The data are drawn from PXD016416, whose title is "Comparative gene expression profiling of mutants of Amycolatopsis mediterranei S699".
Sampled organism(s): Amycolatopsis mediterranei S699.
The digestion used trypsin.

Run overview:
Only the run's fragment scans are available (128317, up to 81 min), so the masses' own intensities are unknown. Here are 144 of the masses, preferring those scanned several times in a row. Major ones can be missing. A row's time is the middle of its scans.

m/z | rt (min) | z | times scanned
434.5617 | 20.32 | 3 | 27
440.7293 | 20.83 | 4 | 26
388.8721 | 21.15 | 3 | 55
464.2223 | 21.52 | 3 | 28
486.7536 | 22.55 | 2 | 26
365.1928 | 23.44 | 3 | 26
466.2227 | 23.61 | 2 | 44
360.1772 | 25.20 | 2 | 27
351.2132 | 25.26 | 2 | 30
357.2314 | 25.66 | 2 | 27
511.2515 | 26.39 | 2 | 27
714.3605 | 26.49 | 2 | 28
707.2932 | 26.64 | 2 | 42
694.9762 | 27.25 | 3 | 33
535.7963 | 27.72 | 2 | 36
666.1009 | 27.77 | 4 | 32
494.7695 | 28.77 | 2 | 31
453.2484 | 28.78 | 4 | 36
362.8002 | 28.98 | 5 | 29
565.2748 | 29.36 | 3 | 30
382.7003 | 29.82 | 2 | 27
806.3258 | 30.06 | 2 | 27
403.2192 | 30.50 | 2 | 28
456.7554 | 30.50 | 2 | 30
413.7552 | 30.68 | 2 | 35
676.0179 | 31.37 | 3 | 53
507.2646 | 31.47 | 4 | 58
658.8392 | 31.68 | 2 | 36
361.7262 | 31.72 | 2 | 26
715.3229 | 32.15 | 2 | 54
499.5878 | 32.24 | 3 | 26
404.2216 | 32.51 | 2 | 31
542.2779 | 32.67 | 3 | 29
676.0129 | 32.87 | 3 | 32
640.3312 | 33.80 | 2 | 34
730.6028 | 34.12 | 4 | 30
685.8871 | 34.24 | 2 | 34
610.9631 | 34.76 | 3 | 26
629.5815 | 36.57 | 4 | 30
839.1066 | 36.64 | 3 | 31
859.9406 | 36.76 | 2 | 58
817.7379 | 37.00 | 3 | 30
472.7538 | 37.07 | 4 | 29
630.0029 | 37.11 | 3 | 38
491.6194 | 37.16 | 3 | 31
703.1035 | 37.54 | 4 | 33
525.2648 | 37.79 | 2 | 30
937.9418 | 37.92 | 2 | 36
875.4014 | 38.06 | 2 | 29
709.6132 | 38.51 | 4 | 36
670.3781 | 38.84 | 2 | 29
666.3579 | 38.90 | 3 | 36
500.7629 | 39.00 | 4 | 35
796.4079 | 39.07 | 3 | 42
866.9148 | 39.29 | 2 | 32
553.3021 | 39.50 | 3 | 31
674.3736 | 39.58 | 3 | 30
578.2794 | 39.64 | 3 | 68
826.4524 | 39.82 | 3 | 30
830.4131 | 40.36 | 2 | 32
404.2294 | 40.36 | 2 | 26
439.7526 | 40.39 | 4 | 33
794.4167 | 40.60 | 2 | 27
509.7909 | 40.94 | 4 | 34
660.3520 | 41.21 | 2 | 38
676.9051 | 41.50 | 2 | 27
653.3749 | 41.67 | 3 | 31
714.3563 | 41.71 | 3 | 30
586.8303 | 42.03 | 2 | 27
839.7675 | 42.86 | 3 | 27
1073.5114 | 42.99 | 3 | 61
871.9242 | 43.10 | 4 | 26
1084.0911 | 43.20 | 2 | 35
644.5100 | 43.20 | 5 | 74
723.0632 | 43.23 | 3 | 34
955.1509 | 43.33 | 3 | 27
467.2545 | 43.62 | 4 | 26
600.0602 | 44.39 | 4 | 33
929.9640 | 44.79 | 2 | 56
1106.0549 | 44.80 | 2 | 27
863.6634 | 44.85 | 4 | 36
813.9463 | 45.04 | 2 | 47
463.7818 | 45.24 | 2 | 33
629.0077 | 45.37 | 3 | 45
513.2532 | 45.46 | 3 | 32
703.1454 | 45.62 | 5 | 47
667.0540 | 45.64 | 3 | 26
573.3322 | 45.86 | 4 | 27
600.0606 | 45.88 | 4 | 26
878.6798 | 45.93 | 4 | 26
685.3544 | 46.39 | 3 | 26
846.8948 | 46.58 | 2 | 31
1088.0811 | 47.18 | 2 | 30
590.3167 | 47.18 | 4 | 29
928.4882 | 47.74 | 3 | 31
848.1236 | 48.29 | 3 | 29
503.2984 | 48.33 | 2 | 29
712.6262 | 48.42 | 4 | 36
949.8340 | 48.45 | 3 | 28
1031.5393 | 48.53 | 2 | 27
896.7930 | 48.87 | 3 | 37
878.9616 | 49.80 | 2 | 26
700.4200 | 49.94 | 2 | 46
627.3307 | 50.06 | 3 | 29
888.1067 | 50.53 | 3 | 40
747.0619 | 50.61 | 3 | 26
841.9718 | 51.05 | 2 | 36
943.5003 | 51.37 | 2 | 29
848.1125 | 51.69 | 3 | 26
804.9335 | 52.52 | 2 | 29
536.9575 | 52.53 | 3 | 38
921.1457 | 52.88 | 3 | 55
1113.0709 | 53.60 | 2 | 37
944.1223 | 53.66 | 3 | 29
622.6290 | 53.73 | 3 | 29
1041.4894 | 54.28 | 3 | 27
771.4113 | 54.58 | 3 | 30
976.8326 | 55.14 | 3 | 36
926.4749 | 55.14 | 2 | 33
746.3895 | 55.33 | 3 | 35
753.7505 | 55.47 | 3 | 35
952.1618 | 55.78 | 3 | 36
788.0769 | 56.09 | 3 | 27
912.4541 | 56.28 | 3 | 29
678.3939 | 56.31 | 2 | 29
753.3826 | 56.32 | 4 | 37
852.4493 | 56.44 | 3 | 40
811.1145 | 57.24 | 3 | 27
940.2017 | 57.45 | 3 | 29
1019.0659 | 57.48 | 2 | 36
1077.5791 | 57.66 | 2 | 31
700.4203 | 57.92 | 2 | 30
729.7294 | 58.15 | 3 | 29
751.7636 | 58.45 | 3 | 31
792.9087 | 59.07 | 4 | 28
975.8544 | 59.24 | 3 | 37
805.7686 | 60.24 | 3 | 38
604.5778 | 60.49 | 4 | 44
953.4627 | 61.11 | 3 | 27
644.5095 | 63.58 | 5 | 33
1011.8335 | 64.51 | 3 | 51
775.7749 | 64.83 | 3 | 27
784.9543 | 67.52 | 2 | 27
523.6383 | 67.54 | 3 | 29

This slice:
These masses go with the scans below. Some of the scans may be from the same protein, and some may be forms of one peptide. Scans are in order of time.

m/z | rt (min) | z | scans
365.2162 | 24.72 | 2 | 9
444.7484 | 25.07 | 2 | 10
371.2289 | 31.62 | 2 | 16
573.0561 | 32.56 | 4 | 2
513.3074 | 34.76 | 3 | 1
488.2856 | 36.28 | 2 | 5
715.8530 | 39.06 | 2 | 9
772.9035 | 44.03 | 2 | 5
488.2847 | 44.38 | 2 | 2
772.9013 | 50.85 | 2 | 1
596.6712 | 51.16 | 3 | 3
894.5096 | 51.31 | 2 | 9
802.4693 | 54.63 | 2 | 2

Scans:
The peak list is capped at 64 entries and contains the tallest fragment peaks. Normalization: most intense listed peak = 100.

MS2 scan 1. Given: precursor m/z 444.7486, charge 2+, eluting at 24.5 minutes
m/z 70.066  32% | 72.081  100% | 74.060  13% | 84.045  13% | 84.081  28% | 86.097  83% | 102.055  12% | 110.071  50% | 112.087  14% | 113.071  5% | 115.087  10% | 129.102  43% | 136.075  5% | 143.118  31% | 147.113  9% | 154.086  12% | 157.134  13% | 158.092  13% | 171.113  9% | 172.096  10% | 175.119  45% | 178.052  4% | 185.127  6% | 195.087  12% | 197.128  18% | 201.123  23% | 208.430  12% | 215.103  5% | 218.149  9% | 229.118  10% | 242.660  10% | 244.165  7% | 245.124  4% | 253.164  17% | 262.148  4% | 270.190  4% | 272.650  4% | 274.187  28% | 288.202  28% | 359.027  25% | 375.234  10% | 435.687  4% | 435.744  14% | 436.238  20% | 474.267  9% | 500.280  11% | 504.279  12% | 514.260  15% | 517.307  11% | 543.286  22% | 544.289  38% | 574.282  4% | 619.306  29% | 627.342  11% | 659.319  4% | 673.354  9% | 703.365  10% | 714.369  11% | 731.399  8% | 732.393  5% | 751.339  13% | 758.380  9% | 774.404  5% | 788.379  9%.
Annotation:
84.045  immonium E-H2O
86.097  immonium L/I
102.055  immonium E
112.087  immonium R-NH3
158.092  y1-NH3
175.119  y1
245.124  y2-NH3
253.164  b2-NH3
262.148  y2
270.190  b2
375.234  y3
435.744  p-H2O^2+
436.238  p-NH3^2+
504.279  y4
514.260  b4
619.306  y5
627.342  b5
714.369  b6
758.380  y6-NH3
Likeliest peptide: LRDELSR
Estimated confidence: 98%
Source protein: Signal recognition particle receptor FtsY (ftsY, A0A9R0U7E0)

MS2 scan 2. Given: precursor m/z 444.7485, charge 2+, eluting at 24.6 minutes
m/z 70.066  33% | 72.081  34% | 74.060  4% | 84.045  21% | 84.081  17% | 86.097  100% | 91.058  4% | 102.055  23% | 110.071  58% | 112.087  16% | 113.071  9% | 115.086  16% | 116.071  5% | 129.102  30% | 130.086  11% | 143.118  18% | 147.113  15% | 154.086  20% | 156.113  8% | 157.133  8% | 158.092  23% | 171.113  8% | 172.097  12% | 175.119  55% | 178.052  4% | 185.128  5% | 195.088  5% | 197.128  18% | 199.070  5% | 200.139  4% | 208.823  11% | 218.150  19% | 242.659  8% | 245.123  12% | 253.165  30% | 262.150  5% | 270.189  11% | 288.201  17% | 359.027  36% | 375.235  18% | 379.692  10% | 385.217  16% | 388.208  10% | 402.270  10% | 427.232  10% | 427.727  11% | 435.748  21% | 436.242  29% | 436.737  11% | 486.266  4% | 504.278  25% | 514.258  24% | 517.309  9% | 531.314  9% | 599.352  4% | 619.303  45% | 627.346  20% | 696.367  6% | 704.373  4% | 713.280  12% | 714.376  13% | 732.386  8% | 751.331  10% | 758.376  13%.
Same precursor as scan 1 and at about the same time. Shared peaks include scan 1's b4, b5, b6, y1, y2, y3, y4 and y5.
Annotation:
84.045  immonium E-H2O
86.097  immonium L/I
102.055  immonium E
112.087  immonium R-NH3
158.092  y1-NH3
175.119  y1
245.123  y2-NH3
253.165  b2-NH3
262.150  y2
270.189  b2
375.235  y3
379.692  y6-NH3^2+
385.217  b3
388.208  y6^2+
435.748  p-H2O^2+
486.266  y4-H2O
504.278  y4
514.258  b4
599.352  a5
619.303  y5
627.346  b5
696.367  b6-H2O
714.376  b6
758.376  y6-NH3
Likeliest peptide: LRDELSR
Estimated confidence: 99%
Source protein: Signal recognition particle receptor FtsY (ftsY, A0A9R0U7E0)

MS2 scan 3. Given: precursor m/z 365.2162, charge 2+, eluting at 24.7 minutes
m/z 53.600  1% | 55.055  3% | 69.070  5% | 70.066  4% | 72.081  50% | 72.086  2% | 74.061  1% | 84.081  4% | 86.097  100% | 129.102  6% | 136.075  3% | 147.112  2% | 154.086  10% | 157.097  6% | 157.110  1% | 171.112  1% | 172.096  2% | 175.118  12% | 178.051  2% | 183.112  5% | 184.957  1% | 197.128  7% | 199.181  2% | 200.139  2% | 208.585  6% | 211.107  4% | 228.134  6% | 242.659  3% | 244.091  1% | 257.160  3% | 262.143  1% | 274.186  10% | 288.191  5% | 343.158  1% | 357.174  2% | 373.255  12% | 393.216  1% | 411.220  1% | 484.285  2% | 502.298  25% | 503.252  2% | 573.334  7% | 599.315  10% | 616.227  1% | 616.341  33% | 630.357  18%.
Annotation:
72.081  immonium V
129.102  a2
157.097  b2
157.110  y1-H2O
175.118  y1
200.139  a3
228.134  b3
257.160  y2-NH3
274.186  y2
357.174  b4
373.255  y3
484.285  y4-H2O
502.298  y4
573.334  y5
630.357  y6
Likeliest peptide: VGAEVVR
Estimated confidence: 99%
Source protein: Signal recognition particle receptor FtsY (ftsY, A0A9R0U7E0)

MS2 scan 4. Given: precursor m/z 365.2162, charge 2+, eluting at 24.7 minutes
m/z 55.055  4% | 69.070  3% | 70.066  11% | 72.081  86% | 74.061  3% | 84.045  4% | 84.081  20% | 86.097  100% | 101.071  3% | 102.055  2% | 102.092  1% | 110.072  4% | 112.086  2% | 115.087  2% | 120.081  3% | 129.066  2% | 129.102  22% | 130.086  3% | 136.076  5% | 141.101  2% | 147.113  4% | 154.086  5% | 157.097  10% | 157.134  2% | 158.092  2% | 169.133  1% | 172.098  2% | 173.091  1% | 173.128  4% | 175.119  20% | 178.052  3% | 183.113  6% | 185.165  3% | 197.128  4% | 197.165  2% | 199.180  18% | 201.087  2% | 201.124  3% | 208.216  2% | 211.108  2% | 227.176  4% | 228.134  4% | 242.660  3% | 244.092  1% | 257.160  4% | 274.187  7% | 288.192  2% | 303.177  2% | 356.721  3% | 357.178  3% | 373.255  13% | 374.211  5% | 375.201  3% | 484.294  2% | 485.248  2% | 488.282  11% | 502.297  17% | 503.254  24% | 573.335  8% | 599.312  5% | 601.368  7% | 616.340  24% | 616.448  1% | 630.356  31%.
The same precursor as scan 3 and at about the same time. Recurring here: scan 3's b3, b4, y1, y2, y3, y4, y5 and y6.
Annotation:
72.081  immonium V
84.045  immonium E-H2O
101.071  internal-GA-CO
102.055  immonium E
112.086  immonium R-NH3
129.066  internal-GA
129.102  a2
157.097  b2
158.092  y1-NH3
173.091  internal-AE-CO
175.119  y1
201.087  internal-AE
228.134  b3
257.160  y2-NH3
274.187  y2
357.178  b4
373.255  y3
502.297  y4
573.335  y5
630.356  y6
Likeliest peptide: VGAEVVR
Estimated confidence: 99%
Source protein: Signal recognition particle receptor FtsY (ftsY, A0A9R0U7E0)

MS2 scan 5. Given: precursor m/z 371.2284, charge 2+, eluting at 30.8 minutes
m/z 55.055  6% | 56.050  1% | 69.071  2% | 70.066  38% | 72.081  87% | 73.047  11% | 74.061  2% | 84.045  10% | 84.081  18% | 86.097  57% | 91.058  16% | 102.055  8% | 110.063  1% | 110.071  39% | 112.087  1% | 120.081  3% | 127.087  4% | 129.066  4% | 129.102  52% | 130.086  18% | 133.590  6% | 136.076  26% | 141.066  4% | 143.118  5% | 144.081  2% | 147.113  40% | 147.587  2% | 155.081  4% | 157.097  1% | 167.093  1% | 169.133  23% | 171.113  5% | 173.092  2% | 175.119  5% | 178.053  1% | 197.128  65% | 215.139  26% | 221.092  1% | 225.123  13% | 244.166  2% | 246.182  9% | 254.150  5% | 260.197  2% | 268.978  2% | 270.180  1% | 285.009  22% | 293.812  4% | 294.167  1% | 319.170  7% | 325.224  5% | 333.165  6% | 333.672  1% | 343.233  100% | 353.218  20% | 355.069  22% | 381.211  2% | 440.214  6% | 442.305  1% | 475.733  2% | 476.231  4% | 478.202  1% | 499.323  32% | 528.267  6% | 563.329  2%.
Annotation:
70.066  immonium P
72.081  immonium V
84.045  immonium E-H2O
84.081  immonium K-NH3
86.097  immonium L/I
102.055  a1
129.102  y1-H2O
130.086  y1-NH3
143.118  internal-LG-CO
147.113  y1
157.097  internal-GV
169.133  internal-VP-CO
171.113  internal-LG
197.128  internal-VP
215.139  a2
225.123  b2-H2O
246.182  y2
254.150  internal-GVP
270.180  internal-LGV
325.224  y3-H2O
343.233  y3
353.218  internal-GVPV
381.211  b4-H2O
442.305  y4
499.323  y5
Likeliest peptide: ELGVPVK
Estimated confidence: 99%
Source protein: Signal recognition particle receptor FtsY (ftsY, A0A9R0U7E0)

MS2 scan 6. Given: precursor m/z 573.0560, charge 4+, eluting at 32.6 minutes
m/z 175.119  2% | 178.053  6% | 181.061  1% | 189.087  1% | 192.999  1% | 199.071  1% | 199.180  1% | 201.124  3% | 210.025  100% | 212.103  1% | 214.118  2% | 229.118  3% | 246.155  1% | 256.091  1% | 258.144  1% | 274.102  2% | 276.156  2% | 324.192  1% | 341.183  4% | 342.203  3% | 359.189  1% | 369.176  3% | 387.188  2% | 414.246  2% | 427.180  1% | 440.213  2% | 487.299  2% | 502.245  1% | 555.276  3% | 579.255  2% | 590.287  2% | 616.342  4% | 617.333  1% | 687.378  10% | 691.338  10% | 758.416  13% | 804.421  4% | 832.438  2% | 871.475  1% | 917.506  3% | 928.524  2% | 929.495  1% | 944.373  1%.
Annotation: no assignments
Likeliest peptide: not identified

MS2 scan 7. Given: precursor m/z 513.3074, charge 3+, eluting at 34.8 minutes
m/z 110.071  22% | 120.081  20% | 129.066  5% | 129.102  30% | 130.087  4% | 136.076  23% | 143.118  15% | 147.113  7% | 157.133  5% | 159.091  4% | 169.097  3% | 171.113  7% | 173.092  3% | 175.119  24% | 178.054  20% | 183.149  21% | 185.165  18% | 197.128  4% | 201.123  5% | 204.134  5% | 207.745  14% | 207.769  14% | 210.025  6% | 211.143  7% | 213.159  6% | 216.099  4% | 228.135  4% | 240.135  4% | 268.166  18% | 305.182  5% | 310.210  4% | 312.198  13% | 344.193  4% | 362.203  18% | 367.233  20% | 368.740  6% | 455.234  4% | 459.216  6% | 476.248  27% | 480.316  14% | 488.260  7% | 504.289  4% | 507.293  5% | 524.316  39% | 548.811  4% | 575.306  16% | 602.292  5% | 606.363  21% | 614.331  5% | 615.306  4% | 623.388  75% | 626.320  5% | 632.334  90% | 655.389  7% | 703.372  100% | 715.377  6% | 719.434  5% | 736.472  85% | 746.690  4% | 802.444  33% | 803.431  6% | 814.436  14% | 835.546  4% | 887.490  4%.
Annotation:
120.081  b2-H2O^2+
129.066  internal-AG
129.102  y1-H2O
130.087  y1-NH3
143.118  internal-AV-CO
147.113  y1
169.097  b3-NH3^2+
171.113  internal-AV
173.092  y4-NH3^2+
185.165  internal-VL-CO
204.134  y2
213.159  internal-VL
216.099  internal-GTG
228.135  internal-VAG
240.135  b2-NH3
268.166  internal-PAV
305.182  y3
312.198  b6^2+
344.193  y4-H2O
362.203  y4
367.233  internal-PAVV
368.740  b7^2+
459.216  y5-NH3
476.248  y5
480.316  internal-PAVVL
507.293  b5-NH3
524.316  b5
606.363  b6-NH3
614.331  y7-H2O
615.306  y7-NH3
623.388  b6
632.334  y7
703.372  y8
736.472  b7
802.444  y9
835.546  b8
Likeliest peptide: KQPAVVLVAGVNGTGK
Estimated confidence: 99%
Source protein: Signal recognition particle receptor FtsY (ftsY, A0A9R0U7E0)

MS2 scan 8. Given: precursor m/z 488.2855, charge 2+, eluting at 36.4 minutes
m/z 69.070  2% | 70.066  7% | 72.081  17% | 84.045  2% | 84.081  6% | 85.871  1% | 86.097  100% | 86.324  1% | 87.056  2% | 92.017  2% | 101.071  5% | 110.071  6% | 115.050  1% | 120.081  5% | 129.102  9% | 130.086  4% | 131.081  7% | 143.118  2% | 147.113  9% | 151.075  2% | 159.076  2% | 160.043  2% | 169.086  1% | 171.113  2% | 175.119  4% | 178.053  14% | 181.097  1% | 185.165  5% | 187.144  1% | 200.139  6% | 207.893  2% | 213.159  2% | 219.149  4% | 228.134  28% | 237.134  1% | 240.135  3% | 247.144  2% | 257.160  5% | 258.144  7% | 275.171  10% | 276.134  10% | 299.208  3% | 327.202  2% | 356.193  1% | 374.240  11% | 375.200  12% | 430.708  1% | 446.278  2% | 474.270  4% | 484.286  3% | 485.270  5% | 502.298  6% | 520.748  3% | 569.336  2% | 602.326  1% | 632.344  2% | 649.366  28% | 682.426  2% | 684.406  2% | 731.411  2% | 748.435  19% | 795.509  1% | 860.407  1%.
Annotation:
72.081  immonium V
84.045  immonium Q-NH3
84.081  immonium K-NH3
86.097  immonium L/I
87.056  a2
101.071  immonium Q
115.050  b2
120.081  immonium F
129.102  y1-H2O
130.086  y1-NH3
143.118  internal-GI-CO
147.113  y1
171.113  internal-GI
185.165  internal-IV-CO
200.139  a3
213.159  internal-IV
219.149  internal-VF-CO
228.134  b3
247.144  internal-VF
257.160  y2-H2O
258.144  y2-NH3
275.171  y2
276.134  internal-FQ
299.208  a4
327.202  b4
356.193  internal-QVQ
374.240  y3
375.200  internal-VFQ
446.278  a5
474.270  b5
484.286  y4-H2O
485.270  y4-NH3
502.298  y4
602.326  b6
632.344  y5-NH3
649.366  y5
731.411  y6-NH3
748.435  y6
Likeliest peptide: GGIVFQVQK
Estimated confidence: 99%
Source protein: Signal recognition particle receptor FtsY (ftsY, A0A9R0U7E0)

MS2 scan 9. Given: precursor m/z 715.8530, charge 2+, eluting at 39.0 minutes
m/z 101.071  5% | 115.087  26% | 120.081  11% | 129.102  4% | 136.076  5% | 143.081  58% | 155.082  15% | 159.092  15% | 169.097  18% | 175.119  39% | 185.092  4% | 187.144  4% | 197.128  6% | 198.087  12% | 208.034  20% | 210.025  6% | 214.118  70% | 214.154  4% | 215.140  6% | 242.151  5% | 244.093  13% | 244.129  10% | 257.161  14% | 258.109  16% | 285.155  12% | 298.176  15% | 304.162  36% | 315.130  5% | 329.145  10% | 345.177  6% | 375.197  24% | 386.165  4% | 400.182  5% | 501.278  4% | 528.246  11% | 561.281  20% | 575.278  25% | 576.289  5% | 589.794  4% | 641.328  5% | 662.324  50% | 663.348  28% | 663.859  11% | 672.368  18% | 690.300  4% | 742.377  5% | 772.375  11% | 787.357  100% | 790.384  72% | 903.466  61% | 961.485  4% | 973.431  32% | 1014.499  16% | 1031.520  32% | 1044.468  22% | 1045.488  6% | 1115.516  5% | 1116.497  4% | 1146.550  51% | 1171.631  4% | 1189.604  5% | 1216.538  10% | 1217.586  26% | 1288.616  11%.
Annotation:
101.071  immonium Q
115.087  a2
143.081  b2
159.092  immonium W
175.119  y1
214.118  b3
214.154  internal-QL-CO
242.151  internal-QL
244.093  internal-DQ
257.161  a4
258.109  internal-AAD
285.155  b4
304.162  y2
315.130  internal-ADQ
329.145  internal-AAAD
375.197  y3
386.165  internal-AADQ
400.182  b5
528.246  b6
561.281  y4
641.328  b7
662.324  y5
772.375  y6-H2O
790.384  y6
903.466  y7
1014.499  y8-NH3
1031.520  y8
1146.550  y9
1217.586  y10
1288.616  y11
Likeliest peptide: AAAADQLQTWAER
Estimated confidence: 99%
Source protein: Signal recognition particle receptor FtsY (ftsY, A0A9R0U7E0)
Likely interfering peptide: LTTAAWPDGVDER (2+, m/z 715.85): b2 215.140, y5 575.278, y6 690.300, y7 787.357, y8 973.431, y9 1044.468, y10 1115.516

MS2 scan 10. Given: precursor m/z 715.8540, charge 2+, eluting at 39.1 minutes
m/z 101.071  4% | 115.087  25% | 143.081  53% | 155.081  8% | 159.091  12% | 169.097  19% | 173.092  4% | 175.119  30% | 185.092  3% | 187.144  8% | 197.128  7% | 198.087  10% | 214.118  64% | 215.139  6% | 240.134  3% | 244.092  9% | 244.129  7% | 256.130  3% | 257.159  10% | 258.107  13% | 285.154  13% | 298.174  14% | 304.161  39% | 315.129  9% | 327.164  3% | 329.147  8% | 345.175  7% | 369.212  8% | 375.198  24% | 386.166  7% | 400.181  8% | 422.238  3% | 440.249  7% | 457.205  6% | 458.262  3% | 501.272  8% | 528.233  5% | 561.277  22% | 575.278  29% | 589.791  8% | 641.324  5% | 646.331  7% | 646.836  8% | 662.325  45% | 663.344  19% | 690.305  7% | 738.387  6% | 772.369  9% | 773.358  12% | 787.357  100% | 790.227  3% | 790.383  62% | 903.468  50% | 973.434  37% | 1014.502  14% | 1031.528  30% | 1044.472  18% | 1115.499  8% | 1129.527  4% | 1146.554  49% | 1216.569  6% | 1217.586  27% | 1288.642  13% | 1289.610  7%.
Same precursor as scan 9 and at about the same time. Shared peaks include scan 9's y3, y4, y5, y6, y7, y8, y9 and y10.
Annotation:
101.071  immonium Q
115.087  a2
143.081  b2
159.091  immonium W
175.119  y1
214.118  b3
244.092  internal-DQ
257.159  a4
258.107  internal-AAD
285.154  b4
304.161  y2
315.129  internal-ADQ
329.147  internal-AAAD
375.198  y3
386.166  internal-AADQ
400.181  b5
561.277  y4
641.324  b7
662.325  y5
772.369  y6-H2O
773.358  y6-NH3
790.383  y6
903.468  y7
1014.502  y8-NH3
1031.528  y8
1129.527  y9-NH3
1146.554  y9
1217.586  y10
Likeliest peptide: AAAADQLQTWAER
Estimated confidence: 99%
Source protein: Signal recognition particle receptor FtsY (ftsY, A0A9R0U7E0)
Likely interfering peptide: LTTAAWPDGVDER (2+, m/z 715.85): b2 215.139, b5 458.262, y5 575.278, y6 690.305, y7 787.357, y8 973.434, y9 1044.472

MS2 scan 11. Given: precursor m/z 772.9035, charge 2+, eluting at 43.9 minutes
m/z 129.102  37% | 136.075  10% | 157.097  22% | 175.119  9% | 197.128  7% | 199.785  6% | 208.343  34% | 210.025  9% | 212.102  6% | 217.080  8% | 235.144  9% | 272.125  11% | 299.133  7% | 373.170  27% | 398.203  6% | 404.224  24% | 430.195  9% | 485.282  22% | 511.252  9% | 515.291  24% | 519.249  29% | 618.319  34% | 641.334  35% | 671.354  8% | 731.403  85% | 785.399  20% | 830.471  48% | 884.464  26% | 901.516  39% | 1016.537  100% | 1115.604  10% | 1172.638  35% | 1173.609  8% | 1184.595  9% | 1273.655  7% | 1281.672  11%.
Annotation:
129.102  a2
157.097  b2
175.119  y1
217.080  internal-DT
272.125  b3
373.170  b4
404.224  y4
430.195  b5
511.252  b6-H2O
519.249  y5
618.319  y6
731.403  y7
830.471  y8
901.516  y9
1016.537  y10
1115.604  y11
1172.638  y12
Likeliest peptide: GVDTGVDAVLVDTAGR
Estimated confidence: 99%
Source protein: Signal recognition particle receptor FtsY (ftsY, A0A9R0U7E0)

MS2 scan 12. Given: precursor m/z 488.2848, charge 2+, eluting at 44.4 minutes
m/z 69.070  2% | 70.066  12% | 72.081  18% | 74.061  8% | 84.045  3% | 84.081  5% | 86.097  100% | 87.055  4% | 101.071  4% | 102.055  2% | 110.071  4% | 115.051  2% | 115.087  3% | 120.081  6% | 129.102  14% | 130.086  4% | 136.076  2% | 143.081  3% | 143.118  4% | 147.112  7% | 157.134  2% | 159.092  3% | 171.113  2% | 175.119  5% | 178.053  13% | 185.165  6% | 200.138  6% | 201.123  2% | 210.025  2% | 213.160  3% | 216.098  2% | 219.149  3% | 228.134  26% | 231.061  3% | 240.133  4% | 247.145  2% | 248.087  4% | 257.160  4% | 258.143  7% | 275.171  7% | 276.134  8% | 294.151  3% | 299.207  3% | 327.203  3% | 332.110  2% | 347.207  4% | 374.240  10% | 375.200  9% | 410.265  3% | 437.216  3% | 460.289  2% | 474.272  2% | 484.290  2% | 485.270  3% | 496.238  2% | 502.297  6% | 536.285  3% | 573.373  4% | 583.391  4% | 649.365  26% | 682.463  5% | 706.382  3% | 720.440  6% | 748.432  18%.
Same precursor as scan 8, but 8 min later. The peaks in common include that scan's b4, b5, y1, y2, y3, y4, y5 and y6.
Annotation:
72.081  immonium V
84.045  immonium Q-NH3
84.081  immonium K-NH3
86.097  immonium L/I
87.055  a2
101.071  immonium Q
115.051  b2
120.081  immonium F
129.102  y1-H2O
130.086  y1-NH3
143.118  internal-GI-CO
147.112  y1
171.113  internal-GI
185.165  internal-IV-CO
200.138  a3
213.160  internal-IV
219.149  internal-VF-CO
228.134  b3
247.145  internal-VF
257.160  y2-H2O
258.143  y2-NH3
275.171  y2
276.134  internal-FQ
299.207  a4
327.203  b4
374.240  y3
375.200  internal-VFQ
474.272  b5
484.290  y4-H2O
485.270  y4-NH3
502.297  y4
649.365  y5
748.432  y6
Likeliest peptide: GGIVFQVQK
Estimated confidence: 99%
Source protein: Signal recognition particle receptor FtsY (ftsY, A0A9R0U7E0)

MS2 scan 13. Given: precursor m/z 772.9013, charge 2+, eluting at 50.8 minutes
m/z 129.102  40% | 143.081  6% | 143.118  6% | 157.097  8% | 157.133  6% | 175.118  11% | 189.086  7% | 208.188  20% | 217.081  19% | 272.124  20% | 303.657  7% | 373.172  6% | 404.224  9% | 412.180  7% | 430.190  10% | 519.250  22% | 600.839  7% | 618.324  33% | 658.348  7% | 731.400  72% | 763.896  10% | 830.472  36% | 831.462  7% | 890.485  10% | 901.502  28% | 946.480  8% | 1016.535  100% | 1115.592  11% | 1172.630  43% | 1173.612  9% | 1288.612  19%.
Same precursor as scan 11, but 7 min later. The peaks in common include that scan's y5, y6, y7, y8, y9, y10, y11 and y12.
Annotation:
129.102  a2
157.097  b2
175.118  y1
189.086  internal-DT-CO
217.081  internal-DT
272.124  b3
373.172  b4
404.224  y4
412.180  b5-H2O
430.190  b5
519.250  y5
618.324  y6
731.400  y7
763.896  p-H2O^2+
830.472  y8
901.502  y9
1016.535  y10
1115.592  y11
1172.630  y12
Likeliest peptide: GVDTGVDAVLVDTAGR
Estimated confidence: 99%
Source protein: Signal recognition particle receptor FtsY (ftsY, A0A9R0U7E0)

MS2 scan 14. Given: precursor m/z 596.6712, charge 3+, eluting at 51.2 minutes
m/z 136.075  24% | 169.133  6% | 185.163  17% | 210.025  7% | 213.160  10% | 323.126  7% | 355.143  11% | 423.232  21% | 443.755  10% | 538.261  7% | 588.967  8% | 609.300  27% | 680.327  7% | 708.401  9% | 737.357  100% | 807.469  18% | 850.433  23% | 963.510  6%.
Annotation:
185.163  a2
213.160  b2
423.232  y3
538.261  y4
609.300  y5
680.327  y6
708.401  b8-H2O
737.357  y7
807.469  b9-H2O
850.433  y8
963.510  y9
Likeliest peptide: VLVAQGGTVLLGAADTFR
Estimated confidence: 90%
Source protein: Signal recognition particle receptor FtsY (ftsY, A0A9R0U7E0)

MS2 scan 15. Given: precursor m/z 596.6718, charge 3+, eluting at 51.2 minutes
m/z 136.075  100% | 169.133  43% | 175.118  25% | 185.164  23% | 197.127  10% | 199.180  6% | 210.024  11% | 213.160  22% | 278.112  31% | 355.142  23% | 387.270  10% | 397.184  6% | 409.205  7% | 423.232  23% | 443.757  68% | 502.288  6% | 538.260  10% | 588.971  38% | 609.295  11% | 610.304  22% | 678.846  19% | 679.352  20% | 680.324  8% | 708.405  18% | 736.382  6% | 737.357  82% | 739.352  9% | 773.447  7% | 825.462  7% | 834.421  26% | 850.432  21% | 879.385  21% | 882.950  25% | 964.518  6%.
Same precursor as scan 14 and at about the same time. Shared peaks include scan 14's b2, y3, y4, y5, y6, y7 and y8.
Annotation:
175.118  y1
185.164  a2
213.160  b2
423.232  y3
538.260  y4
609.295  y5
680.324  y6
708.405  b8-H2O
737.357  y7
825.462  b9
850.432  y8
Likeliest peptide: VLVAQGGTVLLGAADTFR
Estimated confidence: 90%
Source protein: Signal recognition particle receptor FtsY (ftsY, A0A9R0U7E0)

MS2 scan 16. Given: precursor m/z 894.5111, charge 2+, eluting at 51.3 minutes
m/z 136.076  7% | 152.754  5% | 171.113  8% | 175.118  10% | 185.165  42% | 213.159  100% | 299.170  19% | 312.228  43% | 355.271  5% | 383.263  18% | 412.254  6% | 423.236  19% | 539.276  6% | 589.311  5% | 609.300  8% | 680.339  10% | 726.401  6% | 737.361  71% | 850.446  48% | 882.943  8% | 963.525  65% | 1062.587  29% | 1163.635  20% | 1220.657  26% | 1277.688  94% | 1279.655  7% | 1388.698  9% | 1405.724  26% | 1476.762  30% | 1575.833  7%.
Same neutral mass as scan 15, at another charge and at about the same time. Recurring here: scan 15's b2, y1, y3, y5, y6, y7 and y8.
Annotation:
171.113  internal-VA
175.118  y1
185.165  a2
213.159  b2
299.170  internal-VAQ
312.228  b3
355.271  a4
383.263  b4
412.254  internal-LVAQ
423.236  y3
609.300  y5
680.339  y6
726.401  b8
737.361  y7
850.446  y8
963.525  y9
1062.587  y10
1163.635  y11
1220.657  y12
1277.688  y13
1388.698  y14-NH3
1405.724  y14
1476.762  y15
1575.833  y16
Likeliest peptide: VLVAQGGTVLLGAADTFR
Estimated confidence: 90%
Source protein: Signal recognition particle receptor FtsY (ftsY, A0A9R0U7E0)

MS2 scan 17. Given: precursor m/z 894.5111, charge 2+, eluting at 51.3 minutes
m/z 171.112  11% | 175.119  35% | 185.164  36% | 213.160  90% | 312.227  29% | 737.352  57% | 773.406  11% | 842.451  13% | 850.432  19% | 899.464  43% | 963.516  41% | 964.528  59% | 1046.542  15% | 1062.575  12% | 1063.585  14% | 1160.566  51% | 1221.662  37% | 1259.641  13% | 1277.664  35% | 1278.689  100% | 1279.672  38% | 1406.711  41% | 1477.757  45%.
Same precursor as scan 16 and at about the same time. Recurring here: scan 16's b2, b3, y1, y7, y8, y9, y10 and y13.
Annotation:
171.112  internal-VA
175.119  y1
185.164  a2
213.160  b2
312.227  b3
737.352  y7
850.432  y8
963.516  y9
1062.575  y10
1063.585  y10 iso1
1259.641  y13-H2O
1277.664  y13
Likeliest peptide: VLVAQGGTVLLGAADTFR
Estimated confidence: 90%
Source protein: Signal recognition particle receptor FtsY (ftsY, A0A9R0U7E0)

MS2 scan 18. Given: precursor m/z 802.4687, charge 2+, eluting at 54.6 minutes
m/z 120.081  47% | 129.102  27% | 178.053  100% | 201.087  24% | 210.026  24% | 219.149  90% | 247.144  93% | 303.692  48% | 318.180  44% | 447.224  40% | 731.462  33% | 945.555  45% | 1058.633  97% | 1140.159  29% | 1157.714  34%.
Annotation:
120.081  immonium F
129.102  y1-H2O
201.087  internal-AE
219.149  a2
247.144  b2
318.180  b3
447.224  b4
731.462  y7
945.555  y9
1058.633  y10
1157.714  y11
Likeliest peptide: VFAEVIDVTGIVLTK
Estimated confidence: 90%
Source protein: Signal recognition particle receptor FtsY (ftsY, A0A9R0U7E0)

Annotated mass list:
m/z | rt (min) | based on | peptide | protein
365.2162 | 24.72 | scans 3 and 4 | VGAEVVR | ftsY
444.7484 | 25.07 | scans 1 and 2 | LRDELSR | ftsY
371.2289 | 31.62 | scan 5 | ELGVPVK | ftsY
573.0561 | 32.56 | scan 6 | unlabelled | -
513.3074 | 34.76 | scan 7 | KQPAVVLVAGVNGTGK | ftsY
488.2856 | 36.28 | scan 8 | GGIVFQVQK | ftsY
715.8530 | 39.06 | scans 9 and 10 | AAAADQLQTWAER | ftsY
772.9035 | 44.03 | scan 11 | GVDTGVDAVLVDTAGR | ftsY
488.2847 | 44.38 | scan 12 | GGIVFQVQK | ftsY
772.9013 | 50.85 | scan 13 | GVDTGVDAVLVDTAGR | ftsY
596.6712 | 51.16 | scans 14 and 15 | VLVAQGGTVLLGAADTFR | ftsY
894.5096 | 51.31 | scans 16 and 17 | VLVAQGGTVLLGAADTFR | ftsY
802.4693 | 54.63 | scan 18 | VFAEVIDVTGIVLTK | ftsY

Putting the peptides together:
- Scans 1, 2, 3, 4, 5, 7, 8, 9, 10, 11, 12, 13, 14, 15, 16, 17 and 18: 9 peptides of Signal recognition particle receptor FtsY (ftsY, A0A9R0U7E0). These scans cover residues 182-188, 228-243, 253-290, 308-323, 368-382 and 389-404 of its 429 residues.